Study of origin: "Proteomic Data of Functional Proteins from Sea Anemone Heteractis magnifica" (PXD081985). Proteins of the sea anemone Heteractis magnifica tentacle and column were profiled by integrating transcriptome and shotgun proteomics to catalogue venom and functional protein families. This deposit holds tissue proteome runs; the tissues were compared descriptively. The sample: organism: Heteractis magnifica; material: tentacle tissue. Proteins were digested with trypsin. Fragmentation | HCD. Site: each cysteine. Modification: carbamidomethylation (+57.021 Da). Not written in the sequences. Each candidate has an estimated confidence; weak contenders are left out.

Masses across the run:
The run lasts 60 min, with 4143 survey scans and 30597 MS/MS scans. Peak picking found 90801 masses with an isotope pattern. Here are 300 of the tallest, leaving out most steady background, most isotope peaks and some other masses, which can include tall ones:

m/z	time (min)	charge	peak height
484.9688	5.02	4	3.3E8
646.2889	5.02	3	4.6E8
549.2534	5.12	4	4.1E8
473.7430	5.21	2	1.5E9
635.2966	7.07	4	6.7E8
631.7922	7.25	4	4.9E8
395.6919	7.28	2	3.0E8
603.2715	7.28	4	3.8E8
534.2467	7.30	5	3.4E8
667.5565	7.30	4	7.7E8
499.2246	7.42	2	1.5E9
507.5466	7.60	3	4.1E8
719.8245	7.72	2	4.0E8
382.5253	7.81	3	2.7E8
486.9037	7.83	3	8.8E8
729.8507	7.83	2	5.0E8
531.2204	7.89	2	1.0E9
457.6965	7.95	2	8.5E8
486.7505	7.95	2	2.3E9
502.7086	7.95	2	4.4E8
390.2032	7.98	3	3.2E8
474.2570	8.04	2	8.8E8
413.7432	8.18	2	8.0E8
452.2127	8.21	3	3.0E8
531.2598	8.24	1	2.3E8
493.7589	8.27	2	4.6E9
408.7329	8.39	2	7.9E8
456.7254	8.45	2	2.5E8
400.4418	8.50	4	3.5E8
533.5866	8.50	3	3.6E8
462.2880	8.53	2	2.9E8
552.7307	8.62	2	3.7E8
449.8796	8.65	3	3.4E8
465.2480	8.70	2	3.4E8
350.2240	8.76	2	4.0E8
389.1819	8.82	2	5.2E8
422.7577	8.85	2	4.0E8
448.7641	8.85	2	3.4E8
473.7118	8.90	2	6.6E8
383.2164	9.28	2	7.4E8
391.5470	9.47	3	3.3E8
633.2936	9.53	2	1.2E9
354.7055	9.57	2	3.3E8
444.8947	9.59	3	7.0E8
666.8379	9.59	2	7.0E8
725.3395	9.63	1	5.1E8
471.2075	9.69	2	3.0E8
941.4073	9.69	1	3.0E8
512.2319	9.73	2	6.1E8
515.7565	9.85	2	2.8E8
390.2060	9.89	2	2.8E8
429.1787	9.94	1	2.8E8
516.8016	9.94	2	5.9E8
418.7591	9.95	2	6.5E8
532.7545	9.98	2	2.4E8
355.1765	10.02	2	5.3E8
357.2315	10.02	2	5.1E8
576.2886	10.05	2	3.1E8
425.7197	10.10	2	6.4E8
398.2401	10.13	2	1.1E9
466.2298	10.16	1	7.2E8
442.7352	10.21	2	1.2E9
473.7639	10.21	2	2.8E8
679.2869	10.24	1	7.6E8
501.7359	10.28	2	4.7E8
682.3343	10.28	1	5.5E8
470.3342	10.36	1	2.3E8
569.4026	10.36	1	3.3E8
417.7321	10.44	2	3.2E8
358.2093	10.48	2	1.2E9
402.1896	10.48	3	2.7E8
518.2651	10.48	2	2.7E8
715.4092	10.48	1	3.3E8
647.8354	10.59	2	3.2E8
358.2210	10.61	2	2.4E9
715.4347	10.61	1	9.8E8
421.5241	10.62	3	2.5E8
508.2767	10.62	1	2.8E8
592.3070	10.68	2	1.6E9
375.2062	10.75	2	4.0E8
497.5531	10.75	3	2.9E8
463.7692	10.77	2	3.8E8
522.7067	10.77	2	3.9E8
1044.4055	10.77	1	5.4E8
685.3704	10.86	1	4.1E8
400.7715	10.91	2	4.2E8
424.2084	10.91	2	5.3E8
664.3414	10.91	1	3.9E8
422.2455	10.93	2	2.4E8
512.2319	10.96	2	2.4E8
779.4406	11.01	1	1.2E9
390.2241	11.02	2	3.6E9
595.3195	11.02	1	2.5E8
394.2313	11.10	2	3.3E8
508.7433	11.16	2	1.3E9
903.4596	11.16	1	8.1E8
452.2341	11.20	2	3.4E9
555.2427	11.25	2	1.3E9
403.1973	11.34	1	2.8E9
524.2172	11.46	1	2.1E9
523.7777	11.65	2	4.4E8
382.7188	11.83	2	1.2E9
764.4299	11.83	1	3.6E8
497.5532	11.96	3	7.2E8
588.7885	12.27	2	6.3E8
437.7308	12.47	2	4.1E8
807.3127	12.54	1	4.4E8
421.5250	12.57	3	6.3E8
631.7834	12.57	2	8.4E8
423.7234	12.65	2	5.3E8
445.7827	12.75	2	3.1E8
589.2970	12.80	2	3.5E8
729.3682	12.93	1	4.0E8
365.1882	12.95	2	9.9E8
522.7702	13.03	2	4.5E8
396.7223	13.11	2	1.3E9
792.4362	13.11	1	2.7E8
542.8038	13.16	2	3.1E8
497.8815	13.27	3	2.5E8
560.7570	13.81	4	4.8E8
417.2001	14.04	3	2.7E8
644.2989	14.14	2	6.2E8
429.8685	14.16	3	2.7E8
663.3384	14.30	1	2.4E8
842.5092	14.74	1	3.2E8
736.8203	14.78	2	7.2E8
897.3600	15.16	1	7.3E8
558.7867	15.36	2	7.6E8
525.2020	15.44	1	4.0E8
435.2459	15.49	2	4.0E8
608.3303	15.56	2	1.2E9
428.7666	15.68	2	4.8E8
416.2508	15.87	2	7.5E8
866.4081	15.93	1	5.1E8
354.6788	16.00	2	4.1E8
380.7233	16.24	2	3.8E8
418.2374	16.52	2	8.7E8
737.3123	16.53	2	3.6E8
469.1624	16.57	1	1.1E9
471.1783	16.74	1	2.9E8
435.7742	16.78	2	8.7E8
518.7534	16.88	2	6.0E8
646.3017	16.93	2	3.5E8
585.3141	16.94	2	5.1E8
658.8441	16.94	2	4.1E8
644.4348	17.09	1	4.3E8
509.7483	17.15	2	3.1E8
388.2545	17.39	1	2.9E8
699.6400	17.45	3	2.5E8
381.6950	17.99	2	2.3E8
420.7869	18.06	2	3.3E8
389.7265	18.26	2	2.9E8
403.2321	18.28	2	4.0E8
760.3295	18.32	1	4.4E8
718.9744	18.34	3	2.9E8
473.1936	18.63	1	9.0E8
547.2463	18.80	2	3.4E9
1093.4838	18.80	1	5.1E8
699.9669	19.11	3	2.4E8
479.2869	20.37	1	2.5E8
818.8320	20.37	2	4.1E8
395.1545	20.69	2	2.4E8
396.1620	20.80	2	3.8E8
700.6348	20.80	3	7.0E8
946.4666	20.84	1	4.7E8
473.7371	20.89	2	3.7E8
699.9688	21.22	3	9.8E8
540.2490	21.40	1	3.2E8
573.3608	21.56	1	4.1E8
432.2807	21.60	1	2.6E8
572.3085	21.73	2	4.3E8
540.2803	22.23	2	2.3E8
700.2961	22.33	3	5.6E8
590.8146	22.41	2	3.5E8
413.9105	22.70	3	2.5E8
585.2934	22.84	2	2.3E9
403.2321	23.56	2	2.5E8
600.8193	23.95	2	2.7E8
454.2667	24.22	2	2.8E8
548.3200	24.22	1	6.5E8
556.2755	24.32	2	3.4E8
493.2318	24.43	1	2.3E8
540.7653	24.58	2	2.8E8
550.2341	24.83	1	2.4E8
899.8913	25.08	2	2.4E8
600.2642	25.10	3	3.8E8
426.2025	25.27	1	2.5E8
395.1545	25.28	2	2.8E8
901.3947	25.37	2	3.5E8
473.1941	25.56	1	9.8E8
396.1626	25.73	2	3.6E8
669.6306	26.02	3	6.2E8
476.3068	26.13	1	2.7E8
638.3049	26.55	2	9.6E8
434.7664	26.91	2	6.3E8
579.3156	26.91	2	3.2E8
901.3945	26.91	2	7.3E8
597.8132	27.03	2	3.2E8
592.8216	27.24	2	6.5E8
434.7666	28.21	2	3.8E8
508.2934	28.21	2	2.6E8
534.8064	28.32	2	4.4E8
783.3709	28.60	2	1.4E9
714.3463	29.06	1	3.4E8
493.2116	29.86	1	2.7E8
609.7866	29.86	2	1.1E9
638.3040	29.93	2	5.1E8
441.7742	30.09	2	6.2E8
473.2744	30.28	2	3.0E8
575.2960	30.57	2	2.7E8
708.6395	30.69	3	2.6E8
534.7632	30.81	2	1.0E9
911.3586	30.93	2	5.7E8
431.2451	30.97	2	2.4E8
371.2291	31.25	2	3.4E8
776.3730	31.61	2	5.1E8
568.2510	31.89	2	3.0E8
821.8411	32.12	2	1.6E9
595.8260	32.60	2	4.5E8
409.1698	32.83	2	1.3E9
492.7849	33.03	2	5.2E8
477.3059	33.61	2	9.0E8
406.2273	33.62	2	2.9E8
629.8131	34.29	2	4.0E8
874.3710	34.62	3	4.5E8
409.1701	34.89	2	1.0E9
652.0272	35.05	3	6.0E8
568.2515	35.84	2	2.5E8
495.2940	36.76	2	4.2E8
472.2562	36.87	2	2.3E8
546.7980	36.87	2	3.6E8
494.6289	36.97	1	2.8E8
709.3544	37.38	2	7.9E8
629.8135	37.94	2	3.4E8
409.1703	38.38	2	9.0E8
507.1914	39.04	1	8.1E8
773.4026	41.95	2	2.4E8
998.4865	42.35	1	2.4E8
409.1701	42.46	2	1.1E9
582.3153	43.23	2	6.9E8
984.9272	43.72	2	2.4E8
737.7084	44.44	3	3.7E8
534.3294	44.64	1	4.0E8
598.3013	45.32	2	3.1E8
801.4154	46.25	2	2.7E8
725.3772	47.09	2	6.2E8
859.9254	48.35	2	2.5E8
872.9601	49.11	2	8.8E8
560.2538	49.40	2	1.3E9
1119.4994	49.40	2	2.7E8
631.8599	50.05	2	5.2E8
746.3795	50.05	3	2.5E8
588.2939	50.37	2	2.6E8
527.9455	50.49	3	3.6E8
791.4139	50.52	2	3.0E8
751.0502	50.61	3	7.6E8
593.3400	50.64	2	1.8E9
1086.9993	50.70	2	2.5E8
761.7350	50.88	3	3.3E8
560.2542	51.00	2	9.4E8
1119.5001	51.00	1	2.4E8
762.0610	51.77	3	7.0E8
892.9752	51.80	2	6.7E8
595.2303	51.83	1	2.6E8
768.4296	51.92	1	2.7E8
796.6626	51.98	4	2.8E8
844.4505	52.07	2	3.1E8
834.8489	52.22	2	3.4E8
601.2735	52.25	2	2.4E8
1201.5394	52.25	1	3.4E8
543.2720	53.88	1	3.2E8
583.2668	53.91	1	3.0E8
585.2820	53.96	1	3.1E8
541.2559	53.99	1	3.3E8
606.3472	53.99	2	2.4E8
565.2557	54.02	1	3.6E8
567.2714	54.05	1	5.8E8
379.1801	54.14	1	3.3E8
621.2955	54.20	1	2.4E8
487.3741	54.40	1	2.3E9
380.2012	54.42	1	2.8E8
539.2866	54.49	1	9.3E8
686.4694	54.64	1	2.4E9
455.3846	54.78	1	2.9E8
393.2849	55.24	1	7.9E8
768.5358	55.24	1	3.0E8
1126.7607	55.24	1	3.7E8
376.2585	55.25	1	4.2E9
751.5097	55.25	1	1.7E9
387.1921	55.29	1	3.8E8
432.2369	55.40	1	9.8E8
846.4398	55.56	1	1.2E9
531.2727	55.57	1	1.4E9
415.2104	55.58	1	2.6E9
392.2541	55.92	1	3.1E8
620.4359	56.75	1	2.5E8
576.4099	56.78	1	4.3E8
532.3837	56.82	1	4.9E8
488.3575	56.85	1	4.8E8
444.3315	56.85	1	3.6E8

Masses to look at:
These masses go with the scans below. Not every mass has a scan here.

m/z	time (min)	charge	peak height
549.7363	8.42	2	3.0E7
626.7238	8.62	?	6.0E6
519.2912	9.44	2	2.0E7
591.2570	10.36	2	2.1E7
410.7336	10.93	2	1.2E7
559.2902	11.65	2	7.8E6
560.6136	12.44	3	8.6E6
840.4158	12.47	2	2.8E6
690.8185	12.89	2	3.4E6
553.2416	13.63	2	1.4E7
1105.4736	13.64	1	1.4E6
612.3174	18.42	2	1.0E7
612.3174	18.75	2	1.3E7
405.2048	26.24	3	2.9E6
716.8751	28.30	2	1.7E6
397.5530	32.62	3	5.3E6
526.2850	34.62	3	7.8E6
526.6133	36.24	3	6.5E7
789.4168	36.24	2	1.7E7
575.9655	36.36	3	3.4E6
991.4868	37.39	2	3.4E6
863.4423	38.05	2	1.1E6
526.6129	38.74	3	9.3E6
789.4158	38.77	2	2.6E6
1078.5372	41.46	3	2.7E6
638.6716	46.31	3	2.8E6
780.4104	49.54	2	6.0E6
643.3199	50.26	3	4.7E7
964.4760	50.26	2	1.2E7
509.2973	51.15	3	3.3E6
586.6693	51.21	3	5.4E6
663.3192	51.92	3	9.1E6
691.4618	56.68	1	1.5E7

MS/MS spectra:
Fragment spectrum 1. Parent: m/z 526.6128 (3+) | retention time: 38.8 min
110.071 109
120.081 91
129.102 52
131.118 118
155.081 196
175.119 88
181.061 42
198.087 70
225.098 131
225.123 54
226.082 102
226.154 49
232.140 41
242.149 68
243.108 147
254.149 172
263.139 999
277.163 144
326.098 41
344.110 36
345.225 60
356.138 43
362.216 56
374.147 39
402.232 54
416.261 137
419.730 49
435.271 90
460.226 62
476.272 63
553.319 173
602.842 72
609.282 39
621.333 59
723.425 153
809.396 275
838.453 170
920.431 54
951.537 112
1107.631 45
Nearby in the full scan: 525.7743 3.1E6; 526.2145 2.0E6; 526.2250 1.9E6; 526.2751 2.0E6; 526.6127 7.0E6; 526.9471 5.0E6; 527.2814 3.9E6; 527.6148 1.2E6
Sequence: QNMPGVIN[Deamidated]GIHALGR, almost certain
What each peak is:
imm(H) 110.071
int(PG) 155.081
y1 175.119
b2-H2O 225.098
b2-NH3 226.082
y2 232.140
int(ALG) 242.149
b2 243.108
int(PGV) 254.149
y5^2+ 277.163
y3 345.225
b3-H2O 356.138
y7^2+ 362.216
b3 374.147
y12^3+ 402.232
y4 416.261
y8^2+ 419.730
int(IHAL) 435.271
y9^2+ 476.272
y5 553.319
y12^2+ 602.842
b6-H2O 609.282
y7 723.425
y8 838.453
y9 951.537
y11 1107.631

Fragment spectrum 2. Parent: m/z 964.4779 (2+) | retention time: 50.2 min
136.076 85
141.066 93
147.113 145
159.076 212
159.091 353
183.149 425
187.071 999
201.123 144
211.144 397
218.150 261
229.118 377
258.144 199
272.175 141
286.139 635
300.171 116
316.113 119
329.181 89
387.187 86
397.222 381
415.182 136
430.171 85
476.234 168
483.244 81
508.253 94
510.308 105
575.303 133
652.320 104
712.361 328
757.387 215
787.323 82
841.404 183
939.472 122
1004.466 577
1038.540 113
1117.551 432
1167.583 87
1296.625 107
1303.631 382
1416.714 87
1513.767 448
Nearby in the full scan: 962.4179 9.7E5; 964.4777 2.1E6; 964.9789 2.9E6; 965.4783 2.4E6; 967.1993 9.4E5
Sequence: GEVEPLWIYEHVEEAK, almost certain
What each peak is:
imm(Y) 136.076
y1 147.113
a2 159.076
imm(W) 159.091
int(PL-CO) 183.149
b2 187.071
y2-NH3 201.123
int(PL) 211.144
y2 218.150
int(EV) 229.118
a3 258.144
int(LW-CO) 272.175
b3 286.139
int(LW) 300.171
y3-H2O 329.181
a4 387.187
int(PLW) 397.222
b4 415.182
int(YEH) 430.171
y4 476.234
int(PLWI) 510.308
y5 575.303
y10^2+ 652.320
y6 712.361
y12^2+ 757.387
y7 841.404
y8 1004.466
y9 1117.551
y10 1303.631
y11 1416.714
y12 1513.767

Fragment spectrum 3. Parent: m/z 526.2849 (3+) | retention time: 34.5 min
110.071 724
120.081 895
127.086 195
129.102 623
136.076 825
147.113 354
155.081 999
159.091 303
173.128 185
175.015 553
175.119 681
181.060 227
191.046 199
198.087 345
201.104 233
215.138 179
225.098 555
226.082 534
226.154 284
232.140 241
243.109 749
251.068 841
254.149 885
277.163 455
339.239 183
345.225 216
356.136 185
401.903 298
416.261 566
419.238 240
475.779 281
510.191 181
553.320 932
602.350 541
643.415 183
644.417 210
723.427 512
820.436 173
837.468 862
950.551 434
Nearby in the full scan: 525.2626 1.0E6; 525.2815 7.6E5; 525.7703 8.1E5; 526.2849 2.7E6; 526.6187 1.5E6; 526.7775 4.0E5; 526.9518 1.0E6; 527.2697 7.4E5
Compared with scan 1, this peptide measures about 0.98 Da lighter. The peaks in common include that scan's b2, y1, y2, y3, y4, y5, y5^2+ and y7. Shifted by that mass, divided by the ion's charge: that scan's y8 to 837.468, y8^2+ to 419.238, y9 to 950.551, y9^2+ to 475.779, y12^2+ to 602.350.
Sequence: QNMPGVINGIHALGR, almost certain
What each peak is:
imm(H) 110.071
int(PG-CO) 127.086
int(PG) 155.081
y1 175.119
b2-H2O 225.098
b2-NH3 226.082
y2 232.140
b2 243.109
int(PGV) 254.149
y5^2+ 277.163
y3 345.225
b3-H2O 356.136
y12^3+ 401.903
y4 416.261
y8^2+ 419.238
y9^2+ 475.779
y5 553.320
y12^2+ 602.350
y7 723.427
y8-NH3 820.436
y8 837.468
y9 950.551

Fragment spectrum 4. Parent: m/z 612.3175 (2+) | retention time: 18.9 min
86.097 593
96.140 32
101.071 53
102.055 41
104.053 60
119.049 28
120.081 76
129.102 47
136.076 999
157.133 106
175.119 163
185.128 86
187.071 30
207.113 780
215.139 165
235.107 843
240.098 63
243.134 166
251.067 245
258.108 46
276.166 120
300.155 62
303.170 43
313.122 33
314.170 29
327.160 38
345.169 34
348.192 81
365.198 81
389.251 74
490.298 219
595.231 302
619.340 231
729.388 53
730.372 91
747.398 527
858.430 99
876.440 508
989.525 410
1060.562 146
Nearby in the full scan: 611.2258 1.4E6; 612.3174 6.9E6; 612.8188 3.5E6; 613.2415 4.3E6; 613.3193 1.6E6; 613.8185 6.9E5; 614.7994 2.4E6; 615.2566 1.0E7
Sequence: YALEQETLSR[Methyl], about even
What each peak is:
imm(L/I) 86.097
imm(Q) 101.071
imm(E) 102.055
imm(Y) 136.076
int(AL-CO) 157.133
int(AL) 185.128
a2 207.113
int(TL) 215.139
b2 235.107
int(EQ-H2O) 240.098
int(LE) 243.134
int(EQ) 258.108
y2 276.166
int(ALE) 314.170
b3 348.192
y6-H2O^2+ 365.198
y3 389.251
y4 490.298
y5 619.340
y6-H2O 729.388
y6-NH3 730.372
y6 747.398
y7-H2O 858.430
y7 876.440
y8 989.525
y9 1060.562

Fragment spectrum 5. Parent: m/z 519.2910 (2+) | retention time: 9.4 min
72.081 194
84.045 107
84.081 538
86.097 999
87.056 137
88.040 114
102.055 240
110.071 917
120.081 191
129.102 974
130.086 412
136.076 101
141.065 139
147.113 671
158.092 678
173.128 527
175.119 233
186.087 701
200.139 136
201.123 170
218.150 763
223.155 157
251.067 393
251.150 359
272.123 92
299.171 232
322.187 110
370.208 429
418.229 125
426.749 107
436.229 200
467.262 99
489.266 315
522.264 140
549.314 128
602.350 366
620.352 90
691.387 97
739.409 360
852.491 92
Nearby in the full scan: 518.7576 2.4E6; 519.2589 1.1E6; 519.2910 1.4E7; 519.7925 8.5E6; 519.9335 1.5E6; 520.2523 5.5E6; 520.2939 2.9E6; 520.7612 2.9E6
Sequence: NALHLAAEAK, almost certain
What each peak is:
imm(E-H2O) 84.045
imm(K-NH3) 84.081
imm(L/I) 86.097
a1 87.056
imm(E) 102.055
imm(H) 110.071
y1-H2O 129.102
y1-NH3 130.086
y1 147.113
a2 158.092
b2 186.087
y2-H2O 200.139
y2-NH3 201.123
y2 218.150
int(LH-CO) 223.155
int(LH) 251.150
int(AAE) 272.123
b3 299.171
int(ALH) 322.187
y7^2+ 370.208
y4 418.229
y8^2+ 426.749
b4 436.229
y5 489.266
b5 549.314
y6 602.350
b6 620.352
b7 691.387
y7 739.409
y8 852.491

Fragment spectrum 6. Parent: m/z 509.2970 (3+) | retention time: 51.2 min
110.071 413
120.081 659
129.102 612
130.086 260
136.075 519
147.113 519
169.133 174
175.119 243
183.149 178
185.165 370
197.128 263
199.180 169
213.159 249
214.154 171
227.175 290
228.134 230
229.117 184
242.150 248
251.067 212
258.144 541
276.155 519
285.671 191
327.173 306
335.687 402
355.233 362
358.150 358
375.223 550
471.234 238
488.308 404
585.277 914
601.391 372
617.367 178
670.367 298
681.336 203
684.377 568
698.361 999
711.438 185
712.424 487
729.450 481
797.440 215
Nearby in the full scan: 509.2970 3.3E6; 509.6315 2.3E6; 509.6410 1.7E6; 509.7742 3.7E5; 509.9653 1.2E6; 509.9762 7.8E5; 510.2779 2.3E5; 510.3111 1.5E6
Sequence: YGHLNIVQILVEK, almost certain
What each peak is:
imm(H) 110.071
y1-H2O 129.102
y1-NH3 130.086
imm(Y) 136.075
y1 147.113
int(IV-CO) 185.165
int(IL-CO) 199.180
int(IV) 213.159
int(QI-CO) 214.154
int(IL) 227.175
int(LN) 228.134
int(VE) 229.117
int(QI) 242.150
y2-H2O 258.144
y2 276.155
int(QIL) 355.233
b3 358.150
y3 375.223
b4 471.234
y4 488.308
b5 585.277
y5 601.391
a6 670.367
b6-NH3 681.336
b6 698.361
y6-H2O 711.438
y6-NH3 712.424
y6 729.450

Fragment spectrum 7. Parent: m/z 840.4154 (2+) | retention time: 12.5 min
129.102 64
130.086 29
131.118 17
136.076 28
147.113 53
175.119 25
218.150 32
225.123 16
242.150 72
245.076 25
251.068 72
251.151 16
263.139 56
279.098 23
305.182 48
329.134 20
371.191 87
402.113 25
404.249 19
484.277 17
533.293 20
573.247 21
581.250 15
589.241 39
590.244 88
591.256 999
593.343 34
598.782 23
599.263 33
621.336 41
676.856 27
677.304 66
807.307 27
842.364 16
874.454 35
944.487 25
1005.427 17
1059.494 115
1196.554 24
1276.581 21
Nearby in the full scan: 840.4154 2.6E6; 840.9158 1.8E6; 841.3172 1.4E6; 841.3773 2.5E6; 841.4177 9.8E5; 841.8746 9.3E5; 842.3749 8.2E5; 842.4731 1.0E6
Sequence: LQEIHPENADEVSAK, almost certain
What each peak is:
y1-H2O 129.102
y1-NH3 130.086
y1 147.113
y2 218.150
b2-NH3 225.123
b2 242.150
y3 305.182
b3 371.191
y4 404.249
b4 484.277
y5 533.293
a5 593.343
y11^2+ 598.782
b5 621.336
y10 1059.494
y11 1196.554
b11 1276.581

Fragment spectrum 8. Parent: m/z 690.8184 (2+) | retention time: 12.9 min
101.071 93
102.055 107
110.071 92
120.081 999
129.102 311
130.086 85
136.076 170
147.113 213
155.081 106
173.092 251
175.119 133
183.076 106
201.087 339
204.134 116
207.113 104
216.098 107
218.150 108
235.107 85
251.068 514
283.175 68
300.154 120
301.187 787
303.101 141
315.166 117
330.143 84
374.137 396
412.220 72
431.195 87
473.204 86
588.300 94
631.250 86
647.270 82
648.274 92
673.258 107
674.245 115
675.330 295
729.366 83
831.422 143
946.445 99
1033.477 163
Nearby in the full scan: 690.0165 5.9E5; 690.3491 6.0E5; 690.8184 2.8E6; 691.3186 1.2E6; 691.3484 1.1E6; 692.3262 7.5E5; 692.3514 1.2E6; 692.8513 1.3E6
Sequence: EAFSDGVSGTEPGK, almost certain
What each peak is:
a1 102.055
imm(F) 120.081
y1-H2O 129.102
y1-NH3 130.086
y1 147.113
int(PG) 155.081
a2 173.092
b2-H2O 183.076
b2 201.087
y2 204.134
int(FS-CO) 207.113
int(FS) 235.107
y3-H2O 283.175
y3 301.187
b3-H2O 330.143
y4-H2O 412.220
y6 588.300
y7 675.330
y9 831.422
y10 946.445
y11 1033.477

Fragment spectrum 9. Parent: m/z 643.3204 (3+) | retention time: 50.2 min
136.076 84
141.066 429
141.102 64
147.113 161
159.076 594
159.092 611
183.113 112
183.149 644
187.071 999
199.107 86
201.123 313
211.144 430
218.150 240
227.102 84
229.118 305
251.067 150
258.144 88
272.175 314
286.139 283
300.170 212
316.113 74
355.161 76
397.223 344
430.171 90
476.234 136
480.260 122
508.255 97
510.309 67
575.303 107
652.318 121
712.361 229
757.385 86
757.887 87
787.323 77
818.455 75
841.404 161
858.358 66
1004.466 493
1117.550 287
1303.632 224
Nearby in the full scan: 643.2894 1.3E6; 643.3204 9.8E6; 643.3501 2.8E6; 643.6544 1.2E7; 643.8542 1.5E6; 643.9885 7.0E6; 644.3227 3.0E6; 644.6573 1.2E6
Same neutral mass as scan 2, in a different charge state and at about the same time. The peaks in common include scan 2's y5, y6, y7, y8, y9, y10, y10^2+ and y12^2+.
Sequence: GEVEPLWIYEHVEEAK, almost certain
What each peak is:
imm(Y) 136.076
y1 147.113
a2 159.076
imm(W) 159.092
int(PL-CO) 183.149
b2 187.071
int(EP-CO) 199.107
y2-NH3 201.123
int(PL) 211.144
y2 218.150
int(EP) 227.102
int(EV) 229.118
a3 258.144
int(LW-CO) 272.175
b3 286.139
int(LW) 300.170
int(PLW) 397.223
int(YEH) 430.171
y4 476.234
int(PLWI) 510.309
y5 575.303
y10^2+ 652.318
y6 712.361
y12^2+ 757.385
y12^2+ iso1 757.887
y7 841.404
y8 1004.466
y9 1117.550
y10 1303.632

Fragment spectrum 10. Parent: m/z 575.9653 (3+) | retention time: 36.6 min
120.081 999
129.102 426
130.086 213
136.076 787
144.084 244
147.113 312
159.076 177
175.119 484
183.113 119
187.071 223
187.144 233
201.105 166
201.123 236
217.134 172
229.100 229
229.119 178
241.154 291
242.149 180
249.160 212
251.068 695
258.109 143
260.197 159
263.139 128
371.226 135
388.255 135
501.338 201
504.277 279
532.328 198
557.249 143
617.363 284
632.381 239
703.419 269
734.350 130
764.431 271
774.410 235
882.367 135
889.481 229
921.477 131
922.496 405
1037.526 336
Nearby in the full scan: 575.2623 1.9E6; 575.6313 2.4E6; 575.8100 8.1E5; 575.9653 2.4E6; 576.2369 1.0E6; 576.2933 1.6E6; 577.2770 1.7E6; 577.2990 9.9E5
Sequence: MKGIM[Oxidation]TSAGEAMLQIK selected as M+1, about even; else M[Oxidation]KGIMTSAGEAMLQIK selected as M+1, less likely
What each peak is, assuming the first:
y1-H2O 129.102
y1-NH3 130.086
y1 147.113
y2 260.197
y3-NH3 371.226
y3 388.255
y4 501.338
y5 632.381
y6 703.419
y8 889.481

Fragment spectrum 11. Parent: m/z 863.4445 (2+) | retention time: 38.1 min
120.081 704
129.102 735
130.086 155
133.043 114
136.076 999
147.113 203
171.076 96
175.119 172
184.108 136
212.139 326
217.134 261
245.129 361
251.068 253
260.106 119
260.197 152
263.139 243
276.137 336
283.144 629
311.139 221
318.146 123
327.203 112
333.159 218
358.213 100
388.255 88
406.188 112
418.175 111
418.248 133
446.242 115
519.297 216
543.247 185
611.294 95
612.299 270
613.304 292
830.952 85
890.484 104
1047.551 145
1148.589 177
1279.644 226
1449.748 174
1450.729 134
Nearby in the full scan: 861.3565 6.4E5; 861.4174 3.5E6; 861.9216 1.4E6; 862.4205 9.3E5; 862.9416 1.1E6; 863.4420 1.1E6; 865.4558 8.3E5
Sequence: M[Oxidation]KGIMTSAGEAMLQIK selected as M+1, almost certain
What each peak is:
y1-H2O 129.102
y1-NH3 130.086
y1 147.113
b2-CH4SO 212.139
y2 260.197
b2 276.137
b3 333.159
y3 388.255
a4 418.248
b4 446.242
y10 1047.551
y11 1148.589
y12 1279.644
y14 1449.748

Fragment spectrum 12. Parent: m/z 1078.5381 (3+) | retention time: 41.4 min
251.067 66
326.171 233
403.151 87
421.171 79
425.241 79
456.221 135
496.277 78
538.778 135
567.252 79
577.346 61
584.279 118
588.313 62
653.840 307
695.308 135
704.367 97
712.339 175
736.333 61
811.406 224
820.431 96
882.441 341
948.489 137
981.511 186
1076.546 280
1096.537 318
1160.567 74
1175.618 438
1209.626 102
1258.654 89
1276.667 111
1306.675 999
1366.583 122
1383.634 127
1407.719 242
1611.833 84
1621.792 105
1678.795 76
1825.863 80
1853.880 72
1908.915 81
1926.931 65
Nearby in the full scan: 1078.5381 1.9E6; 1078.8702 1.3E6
Sequence: VLLNHGGEQQVTTEDGFTPIDVAVQQGHDK selected as M+1, almost certain
What each peak is:
int(PID) 326.171
int(DGFT) 421.171
int(PIDV) 425.241
y4 456.221
int(PIDVA) 496.277
b10^2+ 538.778
y5-NH3 567.252
b5 577.346
y5 584.279
b11^2+ 588.313
y12^2+ 653.840
y6-NH3 695.308
y13^2+ 704.367
y6 712.339
y7 811.406
b8 820.431
y8 882.441
b9 948.489
y9 981.511
b10 1076.546
y10 1096.537
b11 1175.618
y11 1209.626
b12-H2O 1258.654
b12 1276.667
y12 1306.675
y13 1407.719
y15 1611.833
b15 1621.792
b16 1678.795
b17 1825.863
b18-H2O 1908.915
b18 1926.931

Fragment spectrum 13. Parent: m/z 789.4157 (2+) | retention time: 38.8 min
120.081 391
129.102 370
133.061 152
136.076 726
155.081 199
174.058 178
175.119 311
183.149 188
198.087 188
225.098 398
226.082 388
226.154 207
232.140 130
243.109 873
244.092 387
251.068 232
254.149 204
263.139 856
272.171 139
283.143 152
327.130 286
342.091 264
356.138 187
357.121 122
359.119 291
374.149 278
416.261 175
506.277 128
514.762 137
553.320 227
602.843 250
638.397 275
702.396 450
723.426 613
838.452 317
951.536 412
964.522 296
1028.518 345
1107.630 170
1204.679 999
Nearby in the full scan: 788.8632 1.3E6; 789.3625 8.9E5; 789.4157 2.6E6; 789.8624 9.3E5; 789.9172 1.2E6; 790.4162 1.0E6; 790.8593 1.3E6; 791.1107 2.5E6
The same neutral mass as scan 1, in a different charge state and at about the same time. Shared peaks include scan 1's y2, y4, y5, y7, y8, y9, y11 and y12^2+.
Sequence: QNMPGVIN[Deamidated]GIHALGR, almost certain
What each peak is:
int(PG) 155.081
y1 175.119
b2-H2O 225.098
b2-NH3 226.082
y2 232.140
b2 243.109
int(PGV) 254.149
b3-H2O 356.138
b3-NH3 357.121
b3 374.149
y4 416.261
y5 553.320
y12^2+ 602.843
y7 723.426
y8 838.452
y9 951.536
y11 1107.630
y12 1204.679

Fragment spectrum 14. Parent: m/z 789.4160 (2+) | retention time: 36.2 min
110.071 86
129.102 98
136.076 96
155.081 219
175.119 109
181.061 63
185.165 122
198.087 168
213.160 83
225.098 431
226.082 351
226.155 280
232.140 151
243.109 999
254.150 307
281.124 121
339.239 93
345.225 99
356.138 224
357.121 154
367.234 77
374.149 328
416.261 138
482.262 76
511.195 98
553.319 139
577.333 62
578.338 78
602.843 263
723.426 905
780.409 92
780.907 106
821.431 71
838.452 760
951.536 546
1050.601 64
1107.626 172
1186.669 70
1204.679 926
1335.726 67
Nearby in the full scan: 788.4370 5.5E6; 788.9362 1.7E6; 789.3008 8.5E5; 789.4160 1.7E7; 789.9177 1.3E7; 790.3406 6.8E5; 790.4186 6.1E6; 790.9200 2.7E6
The same precursor as scan 13, but 3 min earlier. The peaks in common include scan 13's y4, y5, y7, y8, y9, y11, y12 and y12^2+.
Sequence: QNMPGVIN[Deamidated]GIHALGR, almost certain
What each peak is:
imm(H) 110.071
int(PG) 155.081
y1 175.119
int(VI-CO) 185.165
int(VI) 213.160
b2-H2O 225.098
b2-NH3 226.082
y2 232.140
b2 243.109
int(PGV) 254.150
y3 345.225
b3-H2O 356.138
b3-NH3 357.121
int(PGVI) 367.234
b3 374.149
y4 416.261
int(PGVIN[Deamidated]) 482.262
b5-NH3 511.195
y5 553.319
y12^2+ 602.843
y7 723.426
precursor-H2O^2+ 780.409
precursor-NH3^2+ 780.907
y8-NH3 821.431
y8 838.452
y9 951.536
y10 1050.601
y11 1107.626
y12 1204.679
y13 1335.726

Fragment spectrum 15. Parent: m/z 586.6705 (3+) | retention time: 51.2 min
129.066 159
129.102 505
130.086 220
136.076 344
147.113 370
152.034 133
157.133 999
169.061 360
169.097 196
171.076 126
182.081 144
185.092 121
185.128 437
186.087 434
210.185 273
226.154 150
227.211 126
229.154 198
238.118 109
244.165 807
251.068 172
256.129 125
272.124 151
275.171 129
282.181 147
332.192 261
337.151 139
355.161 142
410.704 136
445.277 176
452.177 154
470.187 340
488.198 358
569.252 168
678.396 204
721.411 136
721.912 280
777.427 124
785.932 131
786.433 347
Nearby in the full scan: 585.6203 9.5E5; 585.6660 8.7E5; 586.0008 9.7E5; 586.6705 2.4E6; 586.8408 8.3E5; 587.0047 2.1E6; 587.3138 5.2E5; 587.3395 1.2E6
Sequence: GQSPALLAQHVLAEVPK, about even
What each peak is:
y1-H2O 129.102
y1-NH3 130.086
y1 147.113
b2-NH3 169.061
b2 186.087
y2-H2O 226.154
int(SPA-H2O) 238.118
y2 244.165
int(SPA) 256.129
int(PAL) 282.181

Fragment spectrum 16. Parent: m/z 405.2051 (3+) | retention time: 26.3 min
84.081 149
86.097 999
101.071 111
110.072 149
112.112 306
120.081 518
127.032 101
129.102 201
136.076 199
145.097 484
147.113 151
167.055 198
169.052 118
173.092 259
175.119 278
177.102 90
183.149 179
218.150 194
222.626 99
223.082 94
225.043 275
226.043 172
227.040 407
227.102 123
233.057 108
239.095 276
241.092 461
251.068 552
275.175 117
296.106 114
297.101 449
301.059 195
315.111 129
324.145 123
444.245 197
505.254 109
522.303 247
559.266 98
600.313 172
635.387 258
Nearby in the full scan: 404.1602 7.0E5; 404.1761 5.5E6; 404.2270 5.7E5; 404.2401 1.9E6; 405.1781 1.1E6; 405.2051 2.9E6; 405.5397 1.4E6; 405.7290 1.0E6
Sequence: HWEGFLPEAK, almost certain
What each peak is:
imm(K-NH3) 84.081
imm(L/I) 86.097
imm(H) 110.072
imm(F) 120.081
y1-H2O 129.102
y1 147.113
y2 218.150
y4^2+ 222.626
b2 324.145
y4 444.245

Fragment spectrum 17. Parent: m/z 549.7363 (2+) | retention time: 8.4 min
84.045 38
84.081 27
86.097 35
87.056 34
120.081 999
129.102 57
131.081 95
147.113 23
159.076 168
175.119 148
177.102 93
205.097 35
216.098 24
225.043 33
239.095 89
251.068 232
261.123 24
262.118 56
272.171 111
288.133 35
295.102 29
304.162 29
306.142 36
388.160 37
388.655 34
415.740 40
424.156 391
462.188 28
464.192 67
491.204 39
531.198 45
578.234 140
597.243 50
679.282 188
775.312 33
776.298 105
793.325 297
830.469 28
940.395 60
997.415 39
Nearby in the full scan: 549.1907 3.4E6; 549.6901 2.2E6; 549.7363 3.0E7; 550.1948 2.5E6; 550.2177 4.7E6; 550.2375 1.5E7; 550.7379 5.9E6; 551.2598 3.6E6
Sequence: TGFNTNCER, almost certain
What each peak is:
imm(E-H2O) 84.045
imm(N) 87.056
imm(F) 120.081
a2 131.081
b2 159.076
y1 175.119
int(GF-CO) 177.102
int(GF) 205.097
int(NT) 216.098
int(FN) 262.118
b3-H2O 288.133
y2 304.162
b3 306.142
y6-H2O^2+ 388.160
y6-NH3^2+ 388.655
y7-NH3^2+ 462.188
y3 464.192
y4 578.234
y5 679.282
y6-H2O 775.312
y6-NH3 776.298
y6 793.325
y7 940.395
y8 997.415

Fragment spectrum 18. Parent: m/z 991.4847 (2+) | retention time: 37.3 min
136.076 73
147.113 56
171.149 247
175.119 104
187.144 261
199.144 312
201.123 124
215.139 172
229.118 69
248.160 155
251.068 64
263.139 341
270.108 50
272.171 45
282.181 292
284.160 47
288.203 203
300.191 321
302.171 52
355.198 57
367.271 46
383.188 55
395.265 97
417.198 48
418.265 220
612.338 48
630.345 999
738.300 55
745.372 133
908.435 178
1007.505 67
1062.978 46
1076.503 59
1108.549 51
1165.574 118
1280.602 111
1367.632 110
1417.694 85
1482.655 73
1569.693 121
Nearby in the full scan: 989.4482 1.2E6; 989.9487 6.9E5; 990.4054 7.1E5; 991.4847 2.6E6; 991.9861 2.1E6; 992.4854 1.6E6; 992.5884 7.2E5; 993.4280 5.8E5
Sequence: not identified

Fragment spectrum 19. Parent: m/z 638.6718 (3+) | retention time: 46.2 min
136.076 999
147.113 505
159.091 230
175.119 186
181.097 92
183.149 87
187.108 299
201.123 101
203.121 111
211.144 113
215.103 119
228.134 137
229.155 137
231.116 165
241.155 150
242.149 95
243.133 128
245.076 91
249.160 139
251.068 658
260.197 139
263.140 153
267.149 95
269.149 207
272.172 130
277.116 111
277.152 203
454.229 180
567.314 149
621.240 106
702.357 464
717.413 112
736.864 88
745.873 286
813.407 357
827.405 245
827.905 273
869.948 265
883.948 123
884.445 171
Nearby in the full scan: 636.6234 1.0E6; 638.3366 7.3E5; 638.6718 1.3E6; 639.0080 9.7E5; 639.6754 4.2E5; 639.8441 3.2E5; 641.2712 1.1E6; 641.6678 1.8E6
Sequence: RFELLGTWREDSYLK selected as M+1, about even
What each peak is:
imm(Y) 136.076
y1 147.113
imm(W) 159.091
y2 260.197
b11^2+ 702.357
b12-H2O^2+ 736.864
b12^2+ 745.873
b13^2+ 827.405
b13^2+ iso1 827.905
y14-H2O^2+ 869.948
b14^2+ 883.948
b14^2+ iso1 884.445

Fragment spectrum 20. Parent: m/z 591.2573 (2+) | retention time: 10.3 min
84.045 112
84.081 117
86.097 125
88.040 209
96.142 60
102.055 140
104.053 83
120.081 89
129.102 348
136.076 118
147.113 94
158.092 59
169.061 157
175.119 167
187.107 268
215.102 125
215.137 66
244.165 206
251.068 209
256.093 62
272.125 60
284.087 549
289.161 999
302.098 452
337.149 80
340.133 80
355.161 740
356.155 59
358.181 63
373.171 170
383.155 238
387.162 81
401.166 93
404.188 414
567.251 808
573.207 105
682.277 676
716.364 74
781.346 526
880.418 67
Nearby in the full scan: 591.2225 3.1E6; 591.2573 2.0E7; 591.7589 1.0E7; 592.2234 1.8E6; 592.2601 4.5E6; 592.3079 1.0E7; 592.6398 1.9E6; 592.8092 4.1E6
Sequence: EGDVVDYN[Deamidated]GGR, almost certain
What each peak is:
imm(E-H2O) 84.045
imm(D) 88.040
a1 102.055
imm(Y) 136.076
y1-NH3 158.092
b2-H2O 169.061
y1 175.119
int(DV-CO) 187.107
int(DV) 215.102
int(GDV) 272.125
b3-H2O 284.087
y3 289.161
b3 302.098
a4 373.171
b4-H2O 383.155
y4-NH3 387.162
b4 401.166
y4 404.188
y5 567.251
y6 682.277
y7 781.346
y8 880.418

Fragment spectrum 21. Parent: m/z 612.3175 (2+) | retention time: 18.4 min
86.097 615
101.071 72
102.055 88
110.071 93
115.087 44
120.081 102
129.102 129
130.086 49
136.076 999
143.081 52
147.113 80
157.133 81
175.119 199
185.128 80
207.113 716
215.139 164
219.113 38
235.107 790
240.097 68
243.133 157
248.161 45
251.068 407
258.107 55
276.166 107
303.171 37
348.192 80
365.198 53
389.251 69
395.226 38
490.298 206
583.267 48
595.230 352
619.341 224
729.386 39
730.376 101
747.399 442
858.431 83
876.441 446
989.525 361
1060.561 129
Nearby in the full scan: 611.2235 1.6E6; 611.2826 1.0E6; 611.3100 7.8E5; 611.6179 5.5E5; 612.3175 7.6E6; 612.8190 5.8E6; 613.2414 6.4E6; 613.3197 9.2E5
Sequence: YALEQETLSR[Methyl], less likely
What each peak is:
imm(L/I) 86.097
imm(Q) 101.071
imm(E) 102.055
imm(Y) 136.076
int(AL-CO) 157.133
int(AL) 185.128
a2 207.113
int(TL) 215.139
b2 235.107
int(EQ-H2O) 240.097
int(LE) 243.133
int(EQ) 258.107
y2 276.166
b3 348.192
y6-H2O^2+ 365.198
y3 389.251
y4 490.298
y5 619.341
y6-H2O 729.386
y6-NH3 730.376
y6 747.399
y7-H2O 858.431
y7 876.441
y8 989.525
y9 1060.561

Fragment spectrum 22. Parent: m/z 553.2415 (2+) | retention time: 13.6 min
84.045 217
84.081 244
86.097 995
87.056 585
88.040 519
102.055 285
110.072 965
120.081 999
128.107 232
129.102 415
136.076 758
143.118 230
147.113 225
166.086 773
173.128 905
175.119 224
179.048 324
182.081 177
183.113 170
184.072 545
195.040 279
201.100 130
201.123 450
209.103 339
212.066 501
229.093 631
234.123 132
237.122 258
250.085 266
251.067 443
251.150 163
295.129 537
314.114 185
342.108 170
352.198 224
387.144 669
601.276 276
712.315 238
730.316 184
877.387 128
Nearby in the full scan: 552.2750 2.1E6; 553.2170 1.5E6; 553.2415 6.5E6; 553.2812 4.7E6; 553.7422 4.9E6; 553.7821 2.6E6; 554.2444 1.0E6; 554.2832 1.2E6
Sequence: NNFETLHAC, almost certain
What each peak is:
imm(E-H2O) 84.045
imm(L/I) 86.097
a1 87.056
imm(E) 102.055
imm(H) 110.072
imm(F) 120.081
y1 179.048
a2 201.100
int(HA) 209.103
b2-NH3 212.066
b2 229.093
y2 250.085
int(LH) 251.150
int(TLH) 352.198
y3 387.144
y5 601.276
y6 730.316
y7 877.387

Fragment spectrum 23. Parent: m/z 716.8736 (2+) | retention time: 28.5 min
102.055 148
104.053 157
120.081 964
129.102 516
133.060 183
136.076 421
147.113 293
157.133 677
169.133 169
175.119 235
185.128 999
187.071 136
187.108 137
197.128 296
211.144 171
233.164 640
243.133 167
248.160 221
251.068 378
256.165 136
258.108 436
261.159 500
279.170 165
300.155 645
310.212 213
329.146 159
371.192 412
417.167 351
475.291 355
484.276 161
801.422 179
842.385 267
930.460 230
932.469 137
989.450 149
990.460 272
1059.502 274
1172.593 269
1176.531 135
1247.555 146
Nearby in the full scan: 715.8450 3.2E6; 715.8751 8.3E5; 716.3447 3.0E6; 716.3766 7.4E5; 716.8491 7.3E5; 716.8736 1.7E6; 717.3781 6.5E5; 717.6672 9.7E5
Sequence: FLLEEQQEVAAR, highly likely
What each peak is:
imm(E) 102.055
imm(F) 120.081
y1 175.119
a2 233.164
b2 261.159
int(EVA) 300.155
int(EVAA) 371.192
y7 801.422
y8 930.460
y9 1059.502
y10 1172.593

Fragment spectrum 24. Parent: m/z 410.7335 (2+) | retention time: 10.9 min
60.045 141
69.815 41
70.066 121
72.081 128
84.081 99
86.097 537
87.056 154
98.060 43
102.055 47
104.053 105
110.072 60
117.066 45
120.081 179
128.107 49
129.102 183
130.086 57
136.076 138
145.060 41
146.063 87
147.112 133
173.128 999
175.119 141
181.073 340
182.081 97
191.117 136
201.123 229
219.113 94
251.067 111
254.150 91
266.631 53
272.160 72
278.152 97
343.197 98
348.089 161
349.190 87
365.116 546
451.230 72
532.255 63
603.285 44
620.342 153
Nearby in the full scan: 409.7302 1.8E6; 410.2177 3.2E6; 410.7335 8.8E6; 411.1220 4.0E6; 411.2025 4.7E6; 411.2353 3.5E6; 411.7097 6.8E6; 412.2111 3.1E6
Sequence: SLLTGAMK, less likely; else SIATVAMK, less likely
What each peak is, assuming the first:
a1 60.045
imm(K-NH3) 84.081
imm(L/I) 86.097
imm(M) 104.053
y1-H2O 129.102
y1-NH3 130.086
y1 147.112
a2 173.128
b2 201.123
int(LTG-H2O) 254.150
int(LTG) 272.160
y2 278.152
int(LTGA) 343.197
y3 349.190
y6 620.342

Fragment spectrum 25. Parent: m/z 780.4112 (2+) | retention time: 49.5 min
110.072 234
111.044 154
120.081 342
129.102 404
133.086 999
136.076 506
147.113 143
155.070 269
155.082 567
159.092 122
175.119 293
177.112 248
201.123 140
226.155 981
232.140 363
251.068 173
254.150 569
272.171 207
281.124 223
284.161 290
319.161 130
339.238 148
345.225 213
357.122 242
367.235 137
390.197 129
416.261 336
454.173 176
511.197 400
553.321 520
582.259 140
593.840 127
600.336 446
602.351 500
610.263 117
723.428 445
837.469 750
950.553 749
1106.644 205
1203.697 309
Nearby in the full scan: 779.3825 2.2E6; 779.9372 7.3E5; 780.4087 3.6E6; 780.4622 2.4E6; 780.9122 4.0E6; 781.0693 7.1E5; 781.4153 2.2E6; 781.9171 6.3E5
Compared with scan 3, the neutral mass is about 17.03 Da lighter. Shared peaks include scan 3's y2, y3, y4, y5, y7, y8, y9 and y12^2+.
Sequence: [Gln->pyro-Glu]-QNMPGVINGIHALGR, almost certain
What each peak is:
imm(H) 110.072
int(PG) 155.082
y1 175.119
y2 232.140
int(PGV) 254.150
y3 345.225
b3 357.122
int(PGVI) 367.235
y4 416.261
b4 454.173
b5 511.197
y5 553.321
y12-NH3^2+ 593.840
y12^2+ 602.351
b6 610.263
y7 723.428
y8 837.469
y9 950.553
y11 1106.644
y12 1203.697

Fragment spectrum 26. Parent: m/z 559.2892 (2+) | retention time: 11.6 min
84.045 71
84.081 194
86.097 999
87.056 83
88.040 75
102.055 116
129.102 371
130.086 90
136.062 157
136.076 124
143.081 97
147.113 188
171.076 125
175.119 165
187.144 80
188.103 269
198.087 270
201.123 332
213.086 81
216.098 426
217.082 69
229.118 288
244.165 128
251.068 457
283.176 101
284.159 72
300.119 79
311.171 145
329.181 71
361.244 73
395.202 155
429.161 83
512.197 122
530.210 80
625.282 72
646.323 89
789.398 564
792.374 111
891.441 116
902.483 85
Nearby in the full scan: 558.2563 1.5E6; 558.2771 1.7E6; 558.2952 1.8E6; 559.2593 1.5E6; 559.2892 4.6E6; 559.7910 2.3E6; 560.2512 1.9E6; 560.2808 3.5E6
Sequence: NTLPSDETIK, highly likely
What each peak is:
imm(E-H2O) 84.045
imm(K-NH3) 84.081
imm(L/I) 86.097
a1 87.056
imm(D) 88.040
imm(E) 102.055
y1-H2O 129.102
y1-NH3 130.086
y1 147.113
a2 188.103
b2-H2O 198.087
b2 216.098
int(PSD) 300.119
b3-H2O 311.171
b3 329.181
y3 361.244
y7^2+ 395.202
int(PSDE) 429.161
int(PSDET) 530.210
y7 789.398
y8 902.483

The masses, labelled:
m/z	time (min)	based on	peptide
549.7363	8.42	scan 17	TGFNTNCER
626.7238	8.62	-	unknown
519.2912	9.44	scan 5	NALHLAAEAK
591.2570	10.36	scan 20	EGDVVDYN[Deamidated]GGR
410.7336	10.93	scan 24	SLLTGAMK (only a guess)
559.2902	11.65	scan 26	NTLPSDETIK
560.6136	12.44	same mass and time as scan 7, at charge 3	LQEIHPENADEVSAK
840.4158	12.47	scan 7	LQEIHPENADEVSAK
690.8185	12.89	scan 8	EAFSDGVSGTEPGK
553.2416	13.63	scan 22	NNFETLHAC
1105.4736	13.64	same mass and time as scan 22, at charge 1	NNFETLHAC
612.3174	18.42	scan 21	YALEQETLSR[Methyl] (only a guess)
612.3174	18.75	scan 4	YALEQETLSR[Methyl] (only a guess)
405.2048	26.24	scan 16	HWEGFLPEAK
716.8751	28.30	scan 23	FLLEEQQEVAAR
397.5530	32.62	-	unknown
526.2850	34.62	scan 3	QNMPGVINGIHALGR
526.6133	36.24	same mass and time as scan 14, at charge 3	QNMPGVIN[Deamidated]GIHALGR
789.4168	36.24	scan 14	QNMPGVIN[Deamidated]GIHALGR
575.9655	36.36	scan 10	MKGIM[Oxidation]TSAGEAMLQIK selected as M+1 (site uncertain)
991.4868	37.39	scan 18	unknown
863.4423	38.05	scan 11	M[Oxidation]KGIMTSAGEAMLQIK selected as M+1
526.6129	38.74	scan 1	QNMPGVIN[Deamidated]GIHALGR
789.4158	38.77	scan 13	QNMPGVIN[Deamidated]GIHALGR
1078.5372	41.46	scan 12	VLLNHGGEQQVTTEDGFTPIDVAVQQGHDK selected as M+1
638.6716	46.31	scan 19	RFELLGTWREDSYLK selected as M+1 (uncertain)
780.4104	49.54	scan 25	[Gln->pyro-Glu]-QNMPGVINGIHALGR
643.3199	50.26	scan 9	GEVEPLWIYEHVEEAK
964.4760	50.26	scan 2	GEVEPLWIYEHVEEAK
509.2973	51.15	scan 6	YGHLNIVQILVEK
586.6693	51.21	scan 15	GQSPALLAQHVLAEVPK (uncertain)
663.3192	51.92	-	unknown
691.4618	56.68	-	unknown